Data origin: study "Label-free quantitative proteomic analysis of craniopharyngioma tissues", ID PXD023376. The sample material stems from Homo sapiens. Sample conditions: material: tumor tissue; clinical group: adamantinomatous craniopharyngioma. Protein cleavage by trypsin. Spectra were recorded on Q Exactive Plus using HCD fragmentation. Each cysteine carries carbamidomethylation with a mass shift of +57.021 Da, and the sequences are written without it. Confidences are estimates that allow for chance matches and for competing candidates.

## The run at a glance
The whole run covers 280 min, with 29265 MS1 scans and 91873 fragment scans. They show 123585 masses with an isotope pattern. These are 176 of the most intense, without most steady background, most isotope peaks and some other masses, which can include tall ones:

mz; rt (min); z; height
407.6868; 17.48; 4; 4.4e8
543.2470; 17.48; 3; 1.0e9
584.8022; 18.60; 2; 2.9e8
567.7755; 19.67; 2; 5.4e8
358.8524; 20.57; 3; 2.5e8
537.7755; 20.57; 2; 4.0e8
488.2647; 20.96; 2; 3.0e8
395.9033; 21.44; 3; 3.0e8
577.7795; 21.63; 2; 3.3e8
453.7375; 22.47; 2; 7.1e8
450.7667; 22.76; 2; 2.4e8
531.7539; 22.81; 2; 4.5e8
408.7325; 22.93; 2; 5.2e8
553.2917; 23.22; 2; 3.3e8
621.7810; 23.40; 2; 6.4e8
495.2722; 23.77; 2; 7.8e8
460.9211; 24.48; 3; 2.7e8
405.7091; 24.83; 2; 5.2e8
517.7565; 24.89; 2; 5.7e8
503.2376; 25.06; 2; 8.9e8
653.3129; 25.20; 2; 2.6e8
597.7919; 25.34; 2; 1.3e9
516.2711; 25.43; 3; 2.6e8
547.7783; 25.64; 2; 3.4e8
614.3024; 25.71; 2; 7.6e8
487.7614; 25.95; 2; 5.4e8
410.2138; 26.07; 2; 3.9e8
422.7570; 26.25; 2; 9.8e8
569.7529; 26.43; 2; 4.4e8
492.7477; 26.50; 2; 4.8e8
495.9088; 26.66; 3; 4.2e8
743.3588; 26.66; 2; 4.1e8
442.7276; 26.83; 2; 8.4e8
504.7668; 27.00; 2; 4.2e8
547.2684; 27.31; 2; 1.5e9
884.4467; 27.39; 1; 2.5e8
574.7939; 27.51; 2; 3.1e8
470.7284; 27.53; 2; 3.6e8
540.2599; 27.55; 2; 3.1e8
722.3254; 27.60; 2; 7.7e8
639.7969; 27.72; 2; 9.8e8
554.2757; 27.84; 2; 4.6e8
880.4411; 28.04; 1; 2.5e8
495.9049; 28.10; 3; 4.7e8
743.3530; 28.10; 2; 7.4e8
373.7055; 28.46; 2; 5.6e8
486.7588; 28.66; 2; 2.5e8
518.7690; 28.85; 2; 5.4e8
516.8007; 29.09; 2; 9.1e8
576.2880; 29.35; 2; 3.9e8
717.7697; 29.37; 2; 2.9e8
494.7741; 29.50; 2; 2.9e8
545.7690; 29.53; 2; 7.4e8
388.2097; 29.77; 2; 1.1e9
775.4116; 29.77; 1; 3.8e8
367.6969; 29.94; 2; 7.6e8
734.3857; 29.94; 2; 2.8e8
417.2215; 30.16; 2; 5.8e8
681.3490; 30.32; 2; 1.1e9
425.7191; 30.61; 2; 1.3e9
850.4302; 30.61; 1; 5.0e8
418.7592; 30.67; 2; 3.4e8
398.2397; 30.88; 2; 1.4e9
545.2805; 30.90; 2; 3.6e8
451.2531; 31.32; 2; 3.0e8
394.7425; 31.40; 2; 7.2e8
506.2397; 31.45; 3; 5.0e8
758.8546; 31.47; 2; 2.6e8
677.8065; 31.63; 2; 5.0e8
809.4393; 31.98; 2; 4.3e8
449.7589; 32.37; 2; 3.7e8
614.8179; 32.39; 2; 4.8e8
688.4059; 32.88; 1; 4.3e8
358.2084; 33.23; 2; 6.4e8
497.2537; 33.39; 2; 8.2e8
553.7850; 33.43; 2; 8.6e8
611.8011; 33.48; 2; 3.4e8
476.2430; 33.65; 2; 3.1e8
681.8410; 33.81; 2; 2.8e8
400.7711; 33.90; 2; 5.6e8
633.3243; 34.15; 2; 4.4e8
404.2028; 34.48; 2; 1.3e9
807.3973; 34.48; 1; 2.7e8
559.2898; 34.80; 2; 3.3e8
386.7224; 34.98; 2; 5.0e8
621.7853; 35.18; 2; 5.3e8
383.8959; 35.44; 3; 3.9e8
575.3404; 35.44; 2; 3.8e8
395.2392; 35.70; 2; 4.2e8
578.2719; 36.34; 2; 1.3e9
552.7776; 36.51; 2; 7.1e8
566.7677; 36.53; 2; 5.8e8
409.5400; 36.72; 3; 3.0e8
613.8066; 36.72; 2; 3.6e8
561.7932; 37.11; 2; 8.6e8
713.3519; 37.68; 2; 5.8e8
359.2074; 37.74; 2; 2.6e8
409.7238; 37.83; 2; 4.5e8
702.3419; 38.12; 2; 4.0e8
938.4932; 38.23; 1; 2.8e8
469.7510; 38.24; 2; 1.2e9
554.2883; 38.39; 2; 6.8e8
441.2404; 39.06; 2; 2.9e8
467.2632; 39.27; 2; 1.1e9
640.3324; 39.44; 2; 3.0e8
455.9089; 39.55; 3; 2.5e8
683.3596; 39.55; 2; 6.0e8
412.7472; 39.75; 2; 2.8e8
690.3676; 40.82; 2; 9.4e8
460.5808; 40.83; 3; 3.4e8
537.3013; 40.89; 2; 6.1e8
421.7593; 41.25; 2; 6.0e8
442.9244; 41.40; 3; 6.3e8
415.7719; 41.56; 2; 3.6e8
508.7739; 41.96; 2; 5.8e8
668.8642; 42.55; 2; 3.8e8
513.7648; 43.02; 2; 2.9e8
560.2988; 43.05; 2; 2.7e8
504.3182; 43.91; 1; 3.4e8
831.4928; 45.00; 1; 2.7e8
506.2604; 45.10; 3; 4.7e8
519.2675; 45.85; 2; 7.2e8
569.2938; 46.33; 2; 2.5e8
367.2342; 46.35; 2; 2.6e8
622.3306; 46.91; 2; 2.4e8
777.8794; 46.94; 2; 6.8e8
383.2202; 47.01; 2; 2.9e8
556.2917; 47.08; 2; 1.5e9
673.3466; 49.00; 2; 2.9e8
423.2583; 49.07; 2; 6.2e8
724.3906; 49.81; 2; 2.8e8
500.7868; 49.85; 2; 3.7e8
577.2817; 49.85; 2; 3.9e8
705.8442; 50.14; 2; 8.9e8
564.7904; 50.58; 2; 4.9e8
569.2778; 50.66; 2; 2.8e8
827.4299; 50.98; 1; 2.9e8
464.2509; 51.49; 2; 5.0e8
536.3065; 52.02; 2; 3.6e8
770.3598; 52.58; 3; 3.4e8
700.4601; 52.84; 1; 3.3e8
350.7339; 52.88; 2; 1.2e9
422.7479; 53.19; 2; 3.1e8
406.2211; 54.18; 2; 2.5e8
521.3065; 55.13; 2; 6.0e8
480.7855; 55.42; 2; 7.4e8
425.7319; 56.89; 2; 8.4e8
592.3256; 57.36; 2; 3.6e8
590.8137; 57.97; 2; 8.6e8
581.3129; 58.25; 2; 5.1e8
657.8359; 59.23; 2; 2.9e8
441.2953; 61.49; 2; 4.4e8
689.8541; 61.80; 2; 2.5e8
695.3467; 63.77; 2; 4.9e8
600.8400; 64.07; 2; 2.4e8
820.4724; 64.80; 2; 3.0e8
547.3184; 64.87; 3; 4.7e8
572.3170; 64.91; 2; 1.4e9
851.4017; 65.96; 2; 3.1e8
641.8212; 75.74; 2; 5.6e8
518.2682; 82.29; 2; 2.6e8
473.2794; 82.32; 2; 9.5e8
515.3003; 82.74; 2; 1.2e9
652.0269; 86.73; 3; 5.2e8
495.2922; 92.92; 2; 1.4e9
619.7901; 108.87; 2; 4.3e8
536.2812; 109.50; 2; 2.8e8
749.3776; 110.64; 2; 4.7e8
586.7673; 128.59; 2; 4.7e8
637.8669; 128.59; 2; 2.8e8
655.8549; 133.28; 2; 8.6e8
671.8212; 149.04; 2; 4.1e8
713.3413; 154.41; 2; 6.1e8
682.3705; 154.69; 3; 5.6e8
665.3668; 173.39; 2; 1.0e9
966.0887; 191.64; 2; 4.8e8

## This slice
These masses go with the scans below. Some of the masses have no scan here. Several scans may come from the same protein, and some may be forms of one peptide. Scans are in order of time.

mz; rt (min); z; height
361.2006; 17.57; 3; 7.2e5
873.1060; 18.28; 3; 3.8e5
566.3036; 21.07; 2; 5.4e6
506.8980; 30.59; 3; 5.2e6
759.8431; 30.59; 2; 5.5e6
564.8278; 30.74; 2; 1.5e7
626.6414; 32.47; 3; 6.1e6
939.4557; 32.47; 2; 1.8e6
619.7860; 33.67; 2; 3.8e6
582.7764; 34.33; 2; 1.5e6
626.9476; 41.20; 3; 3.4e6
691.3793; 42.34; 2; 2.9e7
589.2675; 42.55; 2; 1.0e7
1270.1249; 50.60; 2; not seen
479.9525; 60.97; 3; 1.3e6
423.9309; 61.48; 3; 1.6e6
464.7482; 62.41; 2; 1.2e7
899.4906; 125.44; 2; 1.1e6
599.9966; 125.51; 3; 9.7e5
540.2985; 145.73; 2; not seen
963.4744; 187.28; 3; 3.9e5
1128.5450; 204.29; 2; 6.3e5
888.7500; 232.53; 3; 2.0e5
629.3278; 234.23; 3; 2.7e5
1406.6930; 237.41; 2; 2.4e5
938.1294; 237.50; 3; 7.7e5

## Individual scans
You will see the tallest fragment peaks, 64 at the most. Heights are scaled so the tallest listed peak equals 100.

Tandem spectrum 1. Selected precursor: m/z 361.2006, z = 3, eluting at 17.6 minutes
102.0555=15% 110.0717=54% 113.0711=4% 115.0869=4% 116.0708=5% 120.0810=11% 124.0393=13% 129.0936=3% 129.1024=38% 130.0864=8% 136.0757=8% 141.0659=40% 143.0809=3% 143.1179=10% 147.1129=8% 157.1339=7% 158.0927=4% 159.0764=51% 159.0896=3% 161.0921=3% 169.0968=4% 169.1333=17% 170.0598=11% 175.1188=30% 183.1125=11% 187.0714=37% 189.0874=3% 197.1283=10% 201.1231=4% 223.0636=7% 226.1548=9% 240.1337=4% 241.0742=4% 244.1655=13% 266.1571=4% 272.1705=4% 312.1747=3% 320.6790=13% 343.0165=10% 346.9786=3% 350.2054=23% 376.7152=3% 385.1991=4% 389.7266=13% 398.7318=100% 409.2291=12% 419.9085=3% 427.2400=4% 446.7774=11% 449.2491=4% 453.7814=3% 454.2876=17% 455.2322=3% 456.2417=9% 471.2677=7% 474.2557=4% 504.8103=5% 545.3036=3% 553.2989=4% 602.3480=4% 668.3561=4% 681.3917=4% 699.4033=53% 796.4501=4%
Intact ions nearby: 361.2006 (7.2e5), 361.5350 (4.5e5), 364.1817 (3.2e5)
Matched peaks: 147.1129 y1 +K, 244.1655 y2 +P, 474.2557 y4 +ET, 602.3480 y5 +K, 699.4033 y6 +P, 350.2054 y6(2+), 796.4501 y7 +P, 398.7318 y7(2+), 266.1571 y7(3+), 187.0714 b2 +GE, 129.1024 y1-H2O, 130.0864 y1-NH3, 226.1548 y2-H2O, 456.2417 y4-H2O, 681.3917 y6-H2O, 389.7266 y7-H2O(2+), 159.0764 a2, 169.1333 internal VP-CO, 197.1283 internal VP, 553.2989 internal PPKET, 102.0555 Imm-E
Peptide call: GEVPPKETPK
Probability correct: 99%
Source protein: MARCKS-related protein (MARCKSL1, P49006)

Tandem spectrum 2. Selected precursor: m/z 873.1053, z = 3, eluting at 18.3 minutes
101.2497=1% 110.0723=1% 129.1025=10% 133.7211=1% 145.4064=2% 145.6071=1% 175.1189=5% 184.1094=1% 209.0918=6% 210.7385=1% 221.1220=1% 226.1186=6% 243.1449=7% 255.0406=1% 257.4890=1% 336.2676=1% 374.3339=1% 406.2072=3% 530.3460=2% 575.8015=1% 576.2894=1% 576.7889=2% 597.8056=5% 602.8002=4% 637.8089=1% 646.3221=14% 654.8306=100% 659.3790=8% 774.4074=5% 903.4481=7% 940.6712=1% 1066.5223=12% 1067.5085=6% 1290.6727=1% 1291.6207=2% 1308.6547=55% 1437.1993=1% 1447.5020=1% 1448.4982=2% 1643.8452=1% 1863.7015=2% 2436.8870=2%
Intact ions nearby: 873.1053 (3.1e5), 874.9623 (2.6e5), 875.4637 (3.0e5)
Matched peaks: none made
Peptide call: unknown

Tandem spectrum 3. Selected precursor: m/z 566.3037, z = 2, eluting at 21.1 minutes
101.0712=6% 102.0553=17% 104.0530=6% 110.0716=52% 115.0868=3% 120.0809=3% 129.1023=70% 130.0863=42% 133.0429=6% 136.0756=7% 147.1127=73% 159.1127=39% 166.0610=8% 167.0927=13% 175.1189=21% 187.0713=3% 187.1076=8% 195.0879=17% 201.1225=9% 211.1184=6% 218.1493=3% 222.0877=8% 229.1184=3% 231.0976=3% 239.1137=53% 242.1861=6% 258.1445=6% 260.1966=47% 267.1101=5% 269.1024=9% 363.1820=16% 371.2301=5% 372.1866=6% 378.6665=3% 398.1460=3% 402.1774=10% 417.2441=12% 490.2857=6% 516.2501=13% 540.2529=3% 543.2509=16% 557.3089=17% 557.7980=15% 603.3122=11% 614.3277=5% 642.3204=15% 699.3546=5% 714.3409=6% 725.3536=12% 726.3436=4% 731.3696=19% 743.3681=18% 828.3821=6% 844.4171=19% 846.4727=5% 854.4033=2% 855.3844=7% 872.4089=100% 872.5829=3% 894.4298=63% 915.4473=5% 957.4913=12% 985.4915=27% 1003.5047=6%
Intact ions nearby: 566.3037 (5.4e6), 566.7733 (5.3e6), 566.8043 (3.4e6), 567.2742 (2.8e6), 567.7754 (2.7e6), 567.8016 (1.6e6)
Matched peaks: 147.1127 y1 +K, 260.1966 y2 +L, 490.2857 y4 +TE, 543.2509 b4, 642.3204 b5 +V, 743.3681 b6 +T, 372.1866 b6(2+), 872.4089 b7 +E, 985.4915 b8 +L, 129.1023 y1-H2O, 130.0863 y1-NH3, 242.1861 y2-H2O, 371.2301 y3-H2O, 957.4913 y8-H2O, 725.3536 b6-H2O, 726.3436 b6-NH3, 363.1820 b6-H2O(2+), 854.4033 b7-H2O, 855.3844 b7-NH3, 614.3277 a5, 844.4171 a7, 201.1225 internal VT, 229.1184 internal EV, 231.0976 internal TE, 101.0712 Imm-Q, 102.0553 Imm-E
Peptide call: REQEVTELK
Probability correct: 99%
Source protein: Myosin-14 (MYH14, Q7Z406)
Likely also present: THYQADIER/2 at m/z 566.77, with 175.1189 y1, 239.1137 b2, 402.1774 b3, 417.2441 y3, 603.3122 y5, 731.3696 y6, 894.4298 y7

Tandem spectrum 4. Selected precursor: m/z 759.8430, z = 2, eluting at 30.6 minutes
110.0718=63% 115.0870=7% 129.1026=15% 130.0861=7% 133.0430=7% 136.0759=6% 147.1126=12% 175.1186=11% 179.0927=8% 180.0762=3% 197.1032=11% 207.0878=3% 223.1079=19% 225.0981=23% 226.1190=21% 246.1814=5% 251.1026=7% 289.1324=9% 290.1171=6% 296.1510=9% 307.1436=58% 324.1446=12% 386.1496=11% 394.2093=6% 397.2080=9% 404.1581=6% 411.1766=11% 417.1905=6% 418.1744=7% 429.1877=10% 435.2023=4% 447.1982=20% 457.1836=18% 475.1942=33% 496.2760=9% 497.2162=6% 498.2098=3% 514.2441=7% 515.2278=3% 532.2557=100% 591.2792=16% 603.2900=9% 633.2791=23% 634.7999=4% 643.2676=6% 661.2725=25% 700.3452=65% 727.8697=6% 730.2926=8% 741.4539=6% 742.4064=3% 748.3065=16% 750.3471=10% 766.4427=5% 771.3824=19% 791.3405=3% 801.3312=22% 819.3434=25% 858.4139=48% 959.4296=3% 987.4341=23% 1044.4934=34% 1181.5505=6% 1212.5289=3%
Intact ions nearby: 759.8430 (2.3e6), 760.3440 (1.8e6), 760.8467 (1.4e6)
Matched peaks: 147.1126 y1 +K, 307.1436 y2 +C, 435.2023 y3 +Q, 532.2557 y4 +P, 603.2900 y5 +A, 700.3452 y6 +P, 771.3824 y7 +A, 858.4139 y8 +S, 1044.4934 y9 +W, 1181.5505 y10 +H, 591.2792 y10(2+), 634.7999 y11(2+) +S, 251.1026 b2 +SY, 475.1942 b4 +SH, 661.2725 b5 +W, 748.3065 b6 +S, 819.3434 b7 +A, 987.4341 b9 +PA, 129.1026 y1-H2O, 130.0861 y1-NH3, 289.1324 y2-H2O, 290.1171 y2-NH3, 417.1905 y3-H2O, 418.1744 y3-NH3, 514.2441 y4-H2O, 515.2278 y4-NH3, 457.1836 b4-H2O, 643.2676 b5-H2O, 730.2926 b6-H2O, 801.3312 b7-H2O, 223.1079 a2, 447.1982 a4, 633.2791 a5, 197.1032 internal SH-CO, 207.0878 internal SH-H2O, 225.0981 internal SH, 226.1190 internal PQ, 296.1510 internal HW-CO, 324.1446 internal HW, 386.1496 internal PQC, 394.2093 internal PAPQ, 411.1766 internal SHW, 498.2098 internal SHWS, 110.0718 Imm-H, 133.0430 Imm-C(cam), 136.0759 Imm-Y
Peptide call: SYSHWSAPAPQCK
Probability correct: 99%
Source protein: C4b-binding protein alpha chain (C4BPA, P04003)

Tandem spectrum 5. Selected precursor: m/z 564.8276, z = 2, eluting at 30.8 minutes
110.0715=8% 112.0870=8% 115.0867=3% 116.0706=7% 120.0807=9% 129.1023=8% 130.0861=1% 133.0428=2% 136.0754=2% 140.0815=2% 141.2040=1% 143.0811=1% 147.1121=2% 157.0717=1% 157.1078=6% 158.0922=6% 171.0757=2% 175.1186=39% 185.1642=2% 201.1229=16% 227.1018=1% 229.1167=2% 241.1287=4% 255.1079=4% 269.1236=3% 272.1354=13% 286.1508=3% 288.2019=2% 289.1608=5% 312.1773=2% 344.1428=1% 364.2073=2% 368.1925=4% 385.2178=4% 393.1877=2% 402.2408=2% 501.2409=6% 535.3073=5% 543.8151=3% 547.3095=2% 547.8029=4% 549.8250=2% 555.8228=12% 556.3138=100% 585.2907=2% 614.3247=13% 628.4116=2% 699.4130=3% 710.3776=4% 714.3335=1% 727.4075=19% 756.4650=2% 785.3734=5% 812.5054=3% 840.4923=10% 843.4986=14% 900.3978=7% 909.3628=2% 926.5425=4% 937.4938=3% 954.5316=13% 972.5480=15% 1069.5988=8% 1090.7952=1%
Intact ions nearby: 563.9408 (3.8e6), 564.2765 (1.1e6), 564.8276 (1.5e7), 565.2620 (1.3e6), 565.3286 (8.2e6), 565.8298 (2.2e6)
Matched peaks: 175.1186 y1 +R, 289.1608 y2 +N, 402.2408 y3 +L, 628.4116 y5 +LL, 756.4650 y6 +Q, 843.4986 y7 +S, 972.5480 y8 +E, 286.1508 b2 +RE, 501.2409 b4 +SQ, 614.3247 b5 +L, 727.4075 b6 +L, 364.2073 b6(2+), 840.4923 b7 +L, 954.5316 b8 +N, 157.1078 y1-H2O, 158.0922 y1-NH3, 272.1354 y2-NH3, 385.2178 y3-NH3, 269.1236 b2-NH3, 710.3776 b6-NH3, 699.4130 a6, 926.5425 a8, 555.8228 precursor-H2O(2+), 556.3138 precursor-NH3(2+), 112.0870 Imm-R-NH3
Peptide call: RESQLLLNR
Probability correct: 99%
Source protein: Laminin subunit alpha-3 (LAMA3, Q16787)

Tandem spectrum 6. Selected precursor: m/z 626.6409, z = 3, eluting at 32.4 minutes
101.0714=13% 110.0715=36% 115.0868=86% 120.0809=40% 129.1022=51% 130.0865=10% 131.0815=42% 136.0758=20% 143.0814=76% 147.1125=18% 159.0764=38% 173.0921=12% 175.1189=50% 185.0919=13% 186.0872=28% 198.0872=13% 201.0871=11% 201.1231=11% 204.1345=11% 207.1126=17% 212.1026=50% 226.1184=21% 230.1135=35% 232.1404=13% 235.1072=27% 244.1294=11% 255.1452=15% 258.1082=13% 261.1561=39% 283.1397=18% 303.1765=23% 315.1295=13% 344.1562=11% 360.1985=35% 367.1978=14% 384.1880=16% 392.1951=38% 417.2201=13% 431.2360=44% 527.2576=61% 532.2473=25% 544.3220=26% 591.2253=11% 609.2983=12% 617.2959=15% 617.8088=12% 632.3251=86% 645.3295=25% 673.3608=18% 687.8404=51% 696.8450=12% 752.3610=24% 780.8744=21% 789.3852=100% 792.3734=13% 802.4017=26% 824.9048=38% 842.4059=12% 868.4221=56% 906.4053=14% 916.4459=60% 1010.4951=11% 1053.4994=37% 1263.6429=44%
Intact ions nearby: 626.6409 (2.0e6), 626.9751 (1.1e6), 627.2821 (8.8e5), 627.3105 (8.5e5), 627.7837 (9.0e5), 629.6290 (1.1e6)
Matched peaks: 175.1189 y1 +R, 232.1404 y2 +G, 303.1765 y3 +A, 360.1985 y4 +G, 431.2360 y5 +A, 544.3220 y6 +L, 673.3608 y7 +E, 802.4017 y8 +E, 916.4459 y9 +N, 1053.4994 y10 +H, 527.2576 y10(2+), 1263.6429 y12 +PL, 632.3251 y12(2+), 696.8450 y13(2+) +E, 789.3852 y15(2+) +GQ, 824.9048 y16(2+) +A, 868.4221 y17(2+) +S, 143.0814 b2 +AA, 230.1135 b3 +S, 687.8404 y13-H2O(2+), 752.3610 y14-NH3(2+), 780.8744 y15-NH3(2+), 212.1026 b3-H2O, 283.1397 b4-H2O, 115.0868 a2, 131.0815 internal AS-CO, 159.0764 internal AS, 186.0872 internal GQ, 258.1082 internal QE, 315.1295 internal GQE, 344.1562 internal SAGQ, 101.0714 Imm-Q, 110.0715 Imm-H
Peptide call: AASAGQEPLHNEELAGAGR
Probability correct: 99%
Source protein: DDRGK domain-containing protein 1 (DDRGK1, Q96HY6)

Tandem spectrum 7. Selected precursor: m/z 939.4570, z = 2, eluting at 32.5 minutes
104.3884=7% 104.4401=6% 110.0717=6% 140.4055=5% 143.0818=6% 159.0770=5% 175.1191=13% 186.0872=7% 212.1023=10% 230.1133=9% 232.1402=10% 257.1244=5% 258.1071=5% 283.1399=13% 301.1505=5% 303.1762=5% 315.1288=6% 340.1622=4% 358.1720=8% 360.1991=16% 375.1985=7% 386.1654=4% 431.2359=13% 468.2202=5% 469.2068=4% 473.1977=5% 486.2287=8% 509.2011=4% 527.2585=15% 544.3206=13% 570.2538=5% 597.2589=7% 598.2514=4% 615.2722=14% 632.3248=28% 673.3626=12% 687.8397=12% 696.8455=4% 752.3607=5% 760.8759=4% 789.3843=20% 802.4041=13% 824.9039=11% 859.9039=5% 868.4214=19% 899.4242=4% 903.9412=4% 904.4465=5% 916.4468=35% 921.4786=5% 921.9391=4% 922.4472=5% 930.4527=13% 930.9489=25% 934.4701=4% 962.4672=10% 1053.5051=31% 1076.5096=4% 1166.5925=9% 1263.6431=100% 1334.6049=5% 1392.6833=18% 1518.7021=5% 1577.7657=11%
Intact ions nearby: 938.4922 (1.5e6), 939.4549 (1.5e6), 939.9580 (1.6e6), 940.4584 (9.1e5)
Same neutral mass as scan 6, in a different charge state and at about the same time. The peaks in common include that scan's y10, y10(2+), y12, y12(2+), y13(2+), y15(2+), y16(2+) and y17(2+).
Matched peaks: 175.1191 y1 +R, 232.1402 y2 +G, 303.1762 y3 +A, 360.1991 y4 +G, 431.2359 y5 +A, 544.3206 y6 +L, 673.3626 y7 +E, 802.4041 y8 +E, 916.4468 y9 +N, 1053.5051 y10 +H, 527.2585 y10(2+), 1166.5925 y11 +L, 1263.6431 y12 +P, 632.3248 y12(2+), 1392.6833 y13 +E, 696.8455 y13(2+), 760.8759 y14(2+) +Q, 1577.7657 y15 +G, 789.3843 y15(2+), 824.9039 y16(2+) +A, 868.4214 y17(2+) +S, 903.9412 y18(2+) +A, 143.0818 b2 +AA, 230.1133 b3 +S, 301.1505 b4 +A, 358.1720 b5 +G, 486.2287 b6 +Q, 615.2722 b7 +E, 962.4672 b10 +PLH, 1076.5096 b11 +N, 1334.6049 b13 +EE, 899.4242 y9-NH3, 687.8397 y13-H2O(2+), 752.3607 y14-NH3(2+), 859.9039 y17-NH3(2+), 212.1023 b3-H2O, 283.1399 b4-H2O, 340.1622 b5-H2O, 468.2202 b6-H2O, 469.2068 b6-NH3, 597.2589 b7-H2O, 598.2514 b7-NH3, 934.4701 a10, 930.4527 precursor-H2O(2+), 930.9489 precursor-NH3(2+), 159.0770 internal AS, 186.0872 internal GQ, 257.1244 internal AGQ, 258.1071 internal QE, 315.1288 internal GQE, 386.1654 internal AGQE, 110.0717 Imm-H, 904.4465 y18(2+) iso1
Peptide call: AASAGQEPLHNEELAGAGR
Probability correct: 99%
Source protein: DDRGK domain-containing protein 1 (DDRGK1, Q96HY6)

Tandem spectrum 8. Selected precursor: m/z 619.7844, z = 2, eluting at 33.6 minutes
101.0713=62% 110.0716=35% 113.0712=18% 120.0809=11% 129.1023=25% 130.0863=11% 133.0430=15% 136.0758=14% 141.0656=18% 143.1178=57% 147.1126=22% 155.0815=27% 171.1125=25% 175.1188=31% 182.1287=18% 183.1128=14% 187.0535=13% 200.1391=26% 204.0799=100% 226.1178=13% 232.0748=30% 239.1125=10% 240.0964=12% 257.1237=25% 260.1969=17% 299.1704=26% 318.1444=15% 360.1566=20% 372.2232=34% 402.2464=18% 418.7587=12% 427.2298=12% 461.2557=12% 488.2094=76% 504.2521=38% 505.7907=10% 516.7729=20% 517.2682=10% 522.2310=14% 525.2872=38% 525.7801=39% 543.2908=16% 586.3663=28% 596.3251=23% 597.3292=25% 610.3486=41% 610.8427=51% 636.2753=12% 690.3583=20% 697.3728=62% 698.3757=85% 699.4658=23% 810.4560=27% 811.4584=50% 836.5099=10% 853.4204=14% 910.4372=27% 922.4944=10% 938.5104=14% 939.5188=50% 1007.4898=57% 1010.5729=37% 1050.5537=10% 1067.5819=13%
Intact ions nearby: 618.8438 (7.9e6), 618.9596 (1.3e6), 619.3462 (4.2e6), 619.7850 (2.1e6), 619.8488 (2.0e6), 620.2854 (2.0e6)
Matched peaks: 147.1126 y1 +K, 372.2232 y3 +PQ, 543.2908 y5 +GN, 690.3583 y6 +F, 853.4204 y7 +Y, 910.4372 y8 +G, 1007.4898 y9 +P, 504.2521 y9(2+), 232.0748 b2 +CA, 129.1023 y1-H2O, 130.0863 y1-NH3, 133.0430 a1, 204.0799 a2, 226.1178 internal APG, 318.1444 internal PGY, 522.2310 internal PGYFG, 636.2753 internal PGYFGN, 101.0713 Imm-Q, 120.0809 Imm-F, 136.0758 Imm-Y
Peptide call: CAPGYFGNPQK
Probability correct: 99%
Source protein: Laminin subunit alpha-3 (LAMA3, Q16787)
Likely also present: GLQQITGHGGLR/2 at m/z 618.85, with 171.1125 b2, 175.1188 y1, 299.1704 b3, 402.2464 y4, 427.2298 b4, 596.3251 y6, 697.3728 y7, 810.4560 y8, 938.5104 y9

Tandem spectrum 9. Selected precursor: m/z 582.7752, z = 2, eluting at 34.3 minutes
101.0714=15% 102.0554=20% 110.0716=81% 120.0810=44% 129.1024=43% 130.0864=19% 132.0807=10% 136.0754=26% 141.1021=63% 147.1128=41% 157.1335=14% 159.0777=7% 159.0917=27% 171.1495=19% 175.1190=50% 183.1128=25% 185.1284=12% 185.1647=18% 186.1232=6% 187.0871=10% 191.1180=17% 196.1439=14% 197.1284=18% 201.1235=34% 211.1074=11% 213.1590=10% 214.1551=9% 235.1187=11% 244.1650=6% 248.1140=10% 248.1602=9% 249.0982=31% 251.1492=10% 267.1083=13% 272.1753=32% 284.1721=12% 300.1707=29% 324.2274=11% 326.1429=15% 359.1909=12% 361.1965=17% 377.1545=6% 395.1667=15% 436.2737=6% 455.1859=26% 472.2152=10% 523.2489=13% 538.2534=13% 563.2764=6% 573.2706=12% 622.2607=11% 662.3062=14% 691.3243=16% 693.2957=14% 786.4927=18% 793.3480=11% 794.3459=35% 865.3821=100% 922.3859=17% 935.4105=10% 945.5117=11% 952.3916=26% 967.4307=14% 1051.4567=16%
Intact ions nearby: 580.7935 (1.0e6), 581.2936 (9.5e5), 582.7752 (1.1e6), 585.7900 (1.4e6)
Matched peaks: 175.1190 y1 +R, 622.2607 y5, 693.2957 y6 +A, 794.3459 y7 +T, 865.3821 y8 +A, 1051.4567 y9 +W, 300.1707 b2 +IW, 272.1753 a2, 102.0554 Imm-E, 159.0917 Imm-W
Peptide call: IWATATCGER
Probability correct: 99%
Source protein: Laminin subunit alpha-3 (LAMA3, Q16787)

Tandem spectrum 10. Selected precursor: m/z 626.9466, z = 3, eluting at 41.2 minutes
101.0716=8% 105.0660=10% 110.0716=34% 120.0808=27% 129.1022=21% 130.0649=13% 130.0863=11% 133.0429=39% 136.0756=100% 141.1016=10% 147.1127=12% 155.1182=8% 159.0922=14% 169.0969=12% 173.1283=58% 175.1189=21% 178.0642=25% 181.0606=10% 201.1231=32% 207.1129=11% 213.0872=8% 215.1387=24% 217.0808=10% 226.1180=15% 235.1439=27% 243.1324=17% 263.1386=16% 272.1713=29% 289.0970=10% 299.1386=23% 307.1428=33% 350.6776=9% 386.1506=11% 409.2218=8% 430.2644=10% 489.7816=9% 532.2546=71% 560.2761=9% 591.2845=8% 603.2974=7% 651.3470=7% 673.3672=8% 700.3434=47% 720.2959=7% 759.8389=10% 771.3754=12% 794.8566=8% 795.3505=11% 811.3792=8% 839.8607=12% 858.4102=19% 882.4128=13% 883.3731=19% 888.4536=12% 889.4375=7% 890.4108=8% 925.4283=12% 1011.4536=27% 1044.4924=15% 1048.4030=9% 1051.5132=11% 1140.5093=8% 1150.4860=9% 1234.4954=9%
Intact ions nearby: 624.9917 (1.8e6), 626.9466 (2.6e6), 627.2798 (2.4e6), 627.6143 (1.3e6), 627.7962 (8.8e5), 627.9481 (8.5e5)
Against scan 4, the neutral mass is about 360.15 Da heavier. Recurring here: scan 4's y2, y4, y5, y6, y7, y8, y9 and y10(2+).
Matched peaks: 147.1127 y1 +K, 307.1428 y2 +C, 532.2546 y4 +PQ, 603.2974 y5 +A, 700.3434 y6 +P, 350.6776 y6(2+), 771.3754 y7 +A, 858.4102 y8 +S, 1044.4924 y9 +W, 591.2845 y10(2+) +H, 759.8389 y13(2+) +SYS, 839.8607 y14(2+) +C, 883.3731 y15(2+) +S, 201.1231 b2 +LS, 129.1022 y1-H2O, 130.0863 y1-NH3, 173.1283 a2, 141.1016 internal AP-CO, 169.0969 internal AP, 226.1180 internal PQ, 289.0970 internal QC, 386.1506 internal PQC, 101.0716 Imm-Q, 110.0716 Imm-H, 133.0429 Imm-C(cam), 136.0756 Imm-Y, 159.0922 Imm-W
Peptide call: LSCSYSHWSAPAPQCK
Probability correct: 99%
Source protein: C4b-binding protein alpha chain (C4BPA, P04003)

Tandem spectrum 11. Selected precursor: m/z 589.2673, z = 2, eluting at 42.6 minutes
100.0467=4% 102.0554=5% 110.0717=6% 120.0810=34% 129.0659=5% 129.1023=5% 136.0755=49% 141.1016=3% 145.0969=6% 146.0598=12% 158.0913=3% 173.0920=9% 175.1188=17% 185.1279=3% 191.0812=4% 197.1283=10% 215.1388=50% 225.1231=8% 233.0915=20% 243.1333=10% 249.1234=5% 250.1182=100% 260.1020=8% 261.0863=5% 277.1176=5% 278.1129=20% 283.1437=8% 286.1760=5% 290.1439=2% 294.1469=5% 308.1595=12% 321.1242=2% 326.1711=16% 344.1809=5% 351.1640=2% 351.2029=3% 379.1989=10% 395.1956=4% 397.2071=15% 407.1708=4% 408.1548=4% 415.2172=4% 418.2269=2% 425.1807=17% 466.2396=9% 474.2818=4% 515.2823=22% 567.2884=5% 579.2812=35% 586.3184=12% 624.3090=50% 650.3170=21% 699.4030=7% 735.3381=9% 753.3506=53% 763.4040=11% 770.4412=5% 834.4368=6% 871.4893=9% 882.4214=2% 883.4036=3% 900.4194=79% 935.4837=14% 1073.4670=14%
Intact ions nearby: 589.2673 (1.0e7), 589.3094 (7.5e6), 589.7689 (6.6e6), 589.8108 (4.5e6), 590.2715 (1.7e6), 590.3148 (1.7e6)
Matched peaks: 175.1188 y1 +R, 466.2396 y4 +GYA, 567.2884 y5 +T, 624.3090 y6 +G, 753.3506 y7 +E, 900.4194 y8 +F, 278.1129 b2 +NY, 425.1807 b3 +F, 158.0913 y1-NH3, 735.3381 y7-H2O, 260.1020 b2-H2O, 261.0863 b2-NH3, 407.1708 b3-H2O, 408.1548 b3-NH3, 250.1182 a2, 249.1234 internal FE-CO, 277.1176 internal FE, 102.0554 Imm-E, 120.0810 Imm-F, 136.0755 Imm-Y
Peptide call: NYFEGTGYAR
Probability correct: 99%
Source protein: Laminin subunit alpha-3 (LAMA3, Q16787)

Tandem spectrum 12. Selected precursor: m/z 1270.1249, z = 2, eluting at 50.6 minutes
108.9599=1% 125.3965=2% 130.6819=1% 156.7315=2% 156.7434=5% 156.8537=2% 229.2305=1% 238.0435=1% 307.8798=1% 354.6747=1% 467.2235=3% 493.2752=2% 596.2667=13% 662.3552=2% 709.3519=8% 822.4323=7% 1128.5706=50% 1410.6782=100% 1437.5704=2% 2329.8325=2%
Matched peaks: none made
Peptide call: unidentified

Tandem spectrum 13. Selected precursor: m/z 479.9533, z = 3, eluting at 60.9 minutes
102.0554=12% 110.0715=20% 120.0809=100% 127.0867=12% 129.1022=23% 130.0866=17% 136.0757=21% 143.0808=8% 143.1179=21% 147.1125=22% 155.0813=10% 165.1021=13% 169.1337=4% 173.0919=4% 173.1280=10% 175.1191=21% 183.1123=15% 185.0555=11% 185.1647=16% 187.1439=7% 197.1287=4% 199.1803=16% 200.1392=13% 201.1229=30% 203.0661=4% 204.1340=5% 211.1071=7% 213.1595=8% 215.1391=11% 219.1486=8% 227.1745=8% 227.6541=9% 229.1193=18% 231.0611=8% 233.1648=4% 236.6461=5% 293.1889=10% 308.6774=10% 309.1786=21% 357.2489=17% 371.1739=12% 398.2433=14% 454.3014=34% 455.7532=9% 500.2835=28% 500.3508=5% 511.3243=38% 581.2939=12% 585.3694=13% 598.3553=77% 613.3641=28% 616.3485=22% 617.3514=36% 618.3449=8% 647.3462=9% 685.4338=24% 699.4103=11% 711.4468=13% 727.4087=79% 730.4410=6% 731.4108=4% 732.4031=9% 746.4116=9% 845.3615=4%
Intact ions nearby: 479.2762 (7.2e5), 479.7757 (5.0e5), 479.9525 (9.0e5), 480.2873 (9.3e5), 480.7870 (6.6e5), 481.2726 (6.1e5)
Matched peaks: 147.1125 y1 +K, 357.2489 y3 +PL, 454.3014 y4 +P, 227.6541 y4(2+), 511.3243 y5 +G, 598.3553 y6 +S, 500.2835 b4, 613.3641 b5 +L, 727.4087 b6 +N, 129.1022 y1-H2O, 130.0866 y1-NH3, 127.0867 b2-NH3(2+), 455.7532 b8-NH3(2+), 585.3694 a5, 699.4103 a6, 102.0554 Imm-E
Peptide call: LRETLNISGPPLK
Probability correct: 99%
Source protein: Cytosol aminopeptidase (LAP3, P28838)

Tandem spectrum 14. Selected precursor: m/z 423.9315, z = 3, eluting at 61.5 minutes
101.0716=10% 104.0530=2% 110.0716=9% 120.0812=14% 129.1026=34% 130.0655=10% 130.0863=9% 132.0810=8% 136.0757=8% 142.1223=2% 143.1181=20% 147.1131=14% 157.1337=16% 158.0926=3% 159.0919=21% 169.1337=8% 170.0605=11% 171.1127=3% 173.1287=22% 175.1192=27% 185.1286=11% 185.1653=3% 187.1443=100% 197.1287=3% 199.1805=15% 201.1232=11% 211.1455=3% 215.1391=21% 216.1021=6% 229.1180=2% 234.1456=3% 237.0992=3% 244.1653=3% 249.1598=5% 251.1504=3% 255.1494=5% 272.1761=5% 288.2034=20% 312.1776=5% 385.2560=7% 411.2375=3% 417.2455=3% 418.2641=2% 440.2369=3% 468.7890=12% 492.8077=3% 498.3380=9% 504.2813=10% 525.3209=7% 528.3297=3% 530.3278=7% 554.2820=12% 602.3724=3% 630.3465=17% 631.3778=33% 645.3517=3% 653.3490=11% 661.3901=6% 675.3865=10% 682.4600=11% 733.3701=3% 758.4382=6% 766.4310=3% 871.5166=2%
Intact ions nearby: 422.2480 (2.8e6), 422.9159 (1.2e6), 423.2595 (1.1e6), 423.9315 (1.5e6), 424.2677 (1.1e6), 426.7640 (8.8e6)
Matched peaks: 147.1131 y1 +K, 234.1456 y2 +S, 418.2641 y4 +AI, 630.3465 y6 +PD, 758.4382 y7 +K, 871.5166 y8 +I, 492.8077 y9(2+) +L, 528.3297 y10(2+) +A, 215.1391 b2 +TL, 129.1026 y1-H2O, 130.0863 y1-NH3, 201.1232 y4-NH3(2+), 197.1287 b2-H2O, 187.1443 a2
Peptide call: TLALIKPDAISK
Probability correct: 99%
Source protein: Nucleoside diphosphate kinase homolog 7 (NME7, Q9Y5B8)

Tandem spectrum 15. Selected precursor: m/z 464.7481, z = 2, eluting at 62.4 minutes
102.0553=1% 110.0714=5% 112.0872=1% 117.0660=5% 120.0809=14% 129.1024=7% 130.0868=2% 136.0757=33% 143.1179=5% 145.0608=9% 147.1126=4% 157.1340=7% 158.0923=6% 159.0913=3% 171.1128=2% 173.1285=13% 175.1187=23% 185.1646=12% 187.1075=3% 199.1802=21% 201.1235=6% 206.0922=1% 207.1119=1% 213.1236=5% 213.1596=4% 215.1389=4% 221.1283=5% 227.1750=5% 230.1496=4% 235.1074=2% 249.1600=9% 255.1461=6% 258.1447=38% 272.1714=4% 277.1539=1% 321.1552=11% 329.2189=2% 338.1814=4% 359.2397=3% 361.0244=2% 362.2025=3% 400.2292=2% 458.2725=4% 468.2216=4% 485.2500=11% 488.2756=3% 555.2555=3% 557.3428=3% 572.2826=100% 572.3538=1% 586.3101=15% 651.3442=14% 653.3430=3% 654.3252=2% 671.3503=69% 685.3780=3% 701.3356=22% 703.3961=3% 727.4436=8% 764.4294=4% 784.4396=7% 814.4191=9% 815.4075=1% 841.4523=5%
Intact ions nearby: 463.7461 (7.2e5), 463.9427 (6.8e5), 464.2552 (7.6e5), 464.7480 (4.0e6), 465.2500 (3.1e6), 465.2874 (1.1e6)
Matched peaks: 175.1187 y1 +R, 338.1814 y2 +Y, 485.2500 y3 +F, 572.2826 y4 +S, 671.3503 y5 +V, 784.4396 y6 +L, 841.4523 y7 +G, 145.0608 b2 +SG, 258.1447 b3 +L, 158.0923 y1-NH3, 321.1552 y2-NH3, 468.2216 y3-NH3, 555.2555 y4-NH3, 653.3430 y5-H2O, 654.3252 y5-NH3, 117.0660 a2, 230.1496 a3, 143.1179 internal GL-CO, 171.1128 internal GL, 185.1646 internal LV-CO, 187.1075 internal VS, 207.1119 internal SF-CO, 213.1596 internal LV, 235.1074 internal SF, 112.0872 Imm-R-NH3, 120.0809 Imm-F, 136.0757 Imm-Y
Peptide call: SGLVSFYR
Probability correct: 99%
Source protein: Angiopoietin-related protein 7 (ANGPTL7, O43827)

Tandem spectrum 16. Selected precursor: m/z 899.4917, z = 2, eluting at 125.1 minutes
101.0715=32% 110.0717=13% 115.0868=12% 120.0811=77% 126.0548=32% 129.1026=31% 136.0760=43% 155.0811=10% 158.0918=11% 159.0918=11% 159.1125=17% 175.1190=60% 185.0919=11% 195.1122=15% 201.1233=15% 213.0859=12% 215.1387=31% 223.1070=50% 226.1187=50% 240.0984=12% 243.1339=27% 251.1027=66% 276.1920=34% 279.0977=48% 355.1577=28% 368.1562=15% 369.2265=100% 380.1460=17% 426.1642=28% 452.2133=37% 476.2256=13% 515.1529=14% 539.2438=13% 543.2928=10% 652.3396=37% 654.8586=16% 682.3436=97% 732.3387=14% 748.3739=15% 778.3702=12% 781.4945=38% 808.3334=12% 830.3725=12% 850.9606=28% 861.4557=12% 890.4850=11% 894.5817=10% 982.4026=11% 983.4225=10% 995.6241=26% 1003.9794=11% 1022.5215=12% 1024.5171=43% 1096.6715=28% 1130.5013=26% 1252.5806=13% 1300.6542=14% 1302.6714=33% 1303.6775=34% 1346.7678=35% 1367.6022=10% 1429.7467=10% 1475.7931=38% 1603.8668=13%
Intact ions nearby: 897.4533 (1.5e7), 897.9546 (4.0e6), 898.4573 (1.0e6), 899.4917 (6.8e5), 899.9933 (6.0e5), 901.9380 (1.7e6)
Matched peaks: 175.1190 y1 +R, 369.2265 y3 +PP, 781.4945 y7, 894.5817 y8 +I, 995.6241 y9 +T, 1096.6715 y10 +T, 1346.7678 y12 +SY, 1475.7931 y13 +E, 1603.8668 y14 +Q, 850.9606 y15(2+) +P, 195.1122 b2 +PP, 452.2133 b4 +QE, 539.2438 b5 +S, 1429.7467 b13, 158.0918 y1-NH3, 890.4850 precursor-H2O(2+), 355.1577 internal PQE, 380.1460 internal ESY, 101.0715 Imm-Q, 136.0760 Imm-Y
Peptide call: PPQESYTTITVLVPPR
Probability correct: 99%
Source protein: Cell adhesion molecule 1 (CADM1, Q9BY67)

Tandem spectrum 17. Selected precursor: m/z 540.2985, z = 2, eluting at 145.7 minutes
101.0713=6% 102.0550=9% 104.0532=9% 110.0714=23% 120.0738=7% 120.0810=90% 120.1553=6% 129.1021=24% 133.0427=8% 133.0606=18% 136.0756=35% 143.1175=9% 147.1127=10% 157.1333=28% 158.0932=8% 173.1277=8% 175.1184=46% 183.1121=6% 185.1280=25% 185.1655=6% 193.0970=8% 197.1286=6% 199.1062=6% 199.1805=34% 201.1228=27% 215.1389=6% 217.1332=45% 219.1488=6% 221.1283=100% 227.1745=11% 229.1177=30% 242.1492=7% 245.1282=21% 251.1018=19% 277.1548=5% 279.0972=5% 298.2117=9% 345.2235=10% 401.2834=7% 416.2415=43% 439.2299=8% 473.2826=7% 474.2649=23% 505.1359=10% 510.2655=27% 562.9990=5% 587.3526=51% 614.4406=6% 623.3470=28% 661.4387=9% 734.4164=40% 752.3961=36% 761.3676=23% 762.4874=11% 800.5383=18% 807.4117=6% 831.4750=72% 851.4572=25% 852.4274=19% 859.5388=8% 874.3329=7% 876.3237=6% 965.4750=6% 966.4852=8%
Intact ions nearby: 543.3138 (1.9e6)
Matched peaks: 175.1184 y1 +R, 345.2235 y3 +GL, 474.2649 y4 +E, 587.3526 y5 +L, 734.4164 y6 +F, 831.4750 y7 +P, 416.2415 y7(2+), 158.0932 y1-NH3, 221.1283 a2, 102.0550 Imm-E, 120.0810 Imm-F
Peptide call: TFPFLEGLR
Probability correct: 99%
Source protein: Nuclear autoantigen Sp-100 (SP100, P23497) (or a close relative)

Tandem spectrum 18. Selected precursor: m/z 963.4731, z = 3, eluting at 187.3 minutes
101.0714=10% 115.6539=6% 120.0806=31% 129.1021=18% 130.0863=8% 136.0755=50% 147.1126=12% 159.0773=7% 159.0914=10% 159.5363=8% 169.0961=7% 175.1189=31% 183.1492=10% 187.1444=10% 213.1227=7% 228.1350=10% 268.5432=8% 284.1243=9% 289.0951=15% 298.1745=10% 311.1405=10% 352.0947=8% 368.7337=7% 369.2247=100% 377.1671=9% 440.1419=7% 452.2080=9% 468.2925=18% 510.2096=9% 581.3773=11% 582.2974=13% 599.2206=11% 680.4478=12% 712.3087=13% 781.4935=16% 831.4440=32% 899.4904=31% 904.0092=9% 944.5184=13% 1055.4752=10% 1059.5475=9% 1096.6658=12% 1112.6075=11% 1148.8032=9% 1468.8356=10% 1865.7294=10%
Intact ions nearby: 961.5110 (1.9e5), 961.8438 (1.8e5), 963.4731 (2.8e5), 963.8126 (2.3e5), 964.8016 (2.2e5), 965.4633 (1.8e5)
Relative to scan 16, the neutral mass is about 1090.43 Da heavier. The peaks in common include scan 16's y1, y3, y7 and y10.
Matched peaks: 175.1189 y1 +R, 369.2247 y3 +PP, 468.2925 y4 +V, 581.3773 y5 +L, 680.4478 y6 +V, 781.4935 y7 +T, 1096.6658 y10 +TTI, 899.4904 y16(2+), 311.1405 b2 +YF, 712.3087 b5 +CQL, 289.0951 internal CQ, 101.0714 Imm-Q, 120.0806 Imm-F, 136.0755 Imm-Y
Peptide call: YFCQLYTDPPQESYTTITVLVPPR
Probability correct: 90%
Source protein: Cell adhesion molecule 1 (CADM1, Q9BY67)

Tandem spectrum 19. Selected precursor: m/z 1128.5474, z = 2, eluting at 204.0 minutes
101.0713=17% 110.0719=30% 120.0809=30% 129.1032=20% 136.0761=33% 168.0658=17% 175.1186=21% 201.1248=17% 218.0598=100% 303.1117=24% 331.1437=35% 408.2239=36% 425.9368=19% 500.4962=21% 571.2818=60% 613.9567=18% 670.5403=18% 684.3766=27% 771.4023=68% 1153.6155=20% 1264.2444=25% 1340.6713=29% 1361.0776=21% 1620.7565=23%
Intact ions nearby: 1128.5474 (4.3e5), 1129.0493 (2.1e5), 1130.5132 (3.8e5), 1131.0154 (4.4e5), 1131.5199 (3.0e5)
Matched peaks: 408.2239 y3 +NFK, 571.2818 y4 +Y, 684.3766 y5 +L, 771.4023 y6 +S, 1340.6713 y11, 218.0598 b2 +GC, 331.1437 b3 +I, 129.1032 y1-H2O, 201.1248 internal LS, 120.0809 Imm-F, 136.0761 Imm-Y
Peptide call: GCIELDDLNENVLSLYNFK
Probability correct: 90%
Source protein: Laminin subunit alpha-3 (LAMA3, Q16787)

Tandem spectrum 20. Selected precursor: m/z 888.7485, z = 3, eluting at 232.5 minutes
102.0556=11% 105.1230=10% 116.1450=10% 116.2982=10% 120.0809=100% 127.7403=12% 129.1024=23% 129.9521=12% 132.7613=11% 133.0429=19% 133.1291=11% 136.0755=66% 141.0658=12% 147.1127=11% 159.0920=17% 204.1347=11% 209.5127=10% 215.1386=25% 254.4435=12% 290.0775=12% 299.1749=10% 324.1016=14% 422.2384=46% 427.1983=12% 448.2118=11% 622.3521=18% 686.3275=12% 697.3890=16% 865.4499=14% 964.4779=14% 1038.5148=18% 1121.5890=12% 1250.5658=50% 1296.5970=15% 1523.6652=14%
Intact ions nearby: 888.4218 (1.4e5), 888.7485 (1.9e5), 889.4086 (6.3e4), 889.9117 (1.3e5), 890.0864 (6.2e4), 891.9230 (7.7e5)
Matched peaks: none made
Peptide call: unknown

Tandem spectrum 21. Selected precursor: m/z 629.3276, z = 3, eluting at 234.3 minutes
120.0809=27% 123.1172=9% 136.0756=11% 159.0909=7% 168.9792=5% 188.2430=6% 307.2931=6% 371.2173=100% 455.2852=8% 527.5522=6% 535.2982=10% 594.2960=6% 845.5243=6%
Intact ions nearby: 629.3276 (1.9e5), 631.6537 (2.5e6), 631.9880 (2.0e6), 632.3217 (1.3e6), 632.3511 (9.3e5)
Matched peaks: none made
Peptide call: unassigned

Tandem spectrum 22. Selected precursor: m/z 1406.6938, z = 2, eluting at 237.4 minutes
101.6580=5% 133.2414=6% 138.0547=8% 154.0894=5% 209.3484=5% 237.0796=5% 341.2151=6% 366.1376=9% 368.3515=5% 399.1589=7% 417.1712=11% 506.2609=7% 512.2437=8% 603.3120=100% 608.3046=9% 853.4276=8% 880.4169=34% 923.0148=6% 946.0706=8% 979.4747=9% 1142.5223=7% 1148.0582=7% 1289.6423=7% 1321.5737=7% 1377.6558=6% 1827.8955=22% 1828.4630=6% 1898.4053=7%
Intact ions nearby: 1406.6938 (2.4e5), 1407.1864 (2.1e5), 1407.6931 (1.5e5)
Matched peaks: 506.2609 y4, 603.3120 y5 +P, 880.4169 y8 +GGY, 979.4747 y9 +V, 1827.8955 y16, 417.1712 b4, 399.1589 b4-H2O, 512.2437 b5-H2O, 853.4276 b8-NH3, 341.2151 internal LLN
Peptide call: NSNTLLNLDPENVVFYVGGYPPDFK
Probability correct: 90%
Source protein: Laminin subunit alpha-3 (LAMA3, Q16787)

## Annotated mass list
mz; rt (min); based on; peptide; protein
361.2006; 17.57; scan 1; GEVPPKETPK; MARCKSL1
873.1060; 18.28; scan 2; unknown; -
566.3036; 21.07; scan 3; REQEVTELK; MYH14
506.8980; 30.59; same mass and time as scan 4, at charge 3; SYSHWSAPAPQCK; C4BPA
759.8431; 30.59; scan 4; SYSHWSAPAPQCK; C4BPA
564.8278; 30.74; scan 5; RESQLLLNR; LAMA3
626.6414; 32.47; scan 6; AASAGQEPLHNEELAGAGR; DDRGK1
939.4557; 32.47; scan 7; AASAGQEPLHNEELAGAGR; DDRGK1
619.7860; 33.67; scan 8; CAPGYFGNPQK; LAMA3
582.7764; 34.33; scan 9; IWATATCGER; LAMA3
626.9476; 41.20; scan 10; LSCSYSHWSAPAPQCK; C4BPA
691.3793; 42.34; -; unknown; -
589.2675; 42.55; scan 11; NYFEGTGYAR; LAMA3
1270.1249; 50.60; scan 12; unknown; -
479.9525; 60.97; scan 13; LRETLNISGPPLK; LAP3
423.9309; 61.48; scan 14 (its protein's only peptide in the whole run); TLALIKPDAISK; NME7 (rests on one peptide)
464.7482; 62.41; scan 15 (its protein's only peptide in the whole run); SGLVSFYR; ANGPTL7 (rests on one peptide)
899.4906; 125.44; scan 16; PPQESYTTITVLVPPR; CADM1
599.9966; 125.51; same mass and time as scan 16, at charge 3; PPQESYTTITVLVPPR; CADM1
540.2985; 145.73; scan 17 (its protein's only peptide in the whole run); TFPFLEGLR; SP100 (or a close relative) (rests on one peptide)
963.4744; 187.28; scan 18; YFCQLYTDPPQESYTTITVLVPPR; CADM1
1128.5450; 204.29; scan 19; GCIELDDLNENVLSLYNFK; LAMA3
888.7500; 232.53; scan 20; unknown; -
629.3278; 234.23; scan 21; unknown; -
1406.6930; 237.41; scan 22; NSNTLLNLDPENVVFYVGGYPPDFK; LAMA3
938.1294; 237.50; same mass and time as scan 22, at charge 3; NSNTLLNLDPENVVFYVGGYPPDFK; LAMA3

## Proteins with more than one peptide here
- Scans 4 and 10: 2 peptides of C4b-binding protein alpha chain (C4BPA, P04003). These scans cover residues 466-481 of its 597 residues.
- Scans 5, 8, 9, 11, 19 and 22: 6 peptides of Laminin subunit alpha-3 (LAMA3, Q16787). These scans cover residues 60-69, 1769-1779, 1997-2005, 2524-2548, 2560-2578 and 2601-2610 of its 3333 residues.
- Scans 16 and 18: 2 peptides of Cell adhesion molecule 1 (CADM1, Q9BY67). These scans cover residues 122-145 of its 442 residues.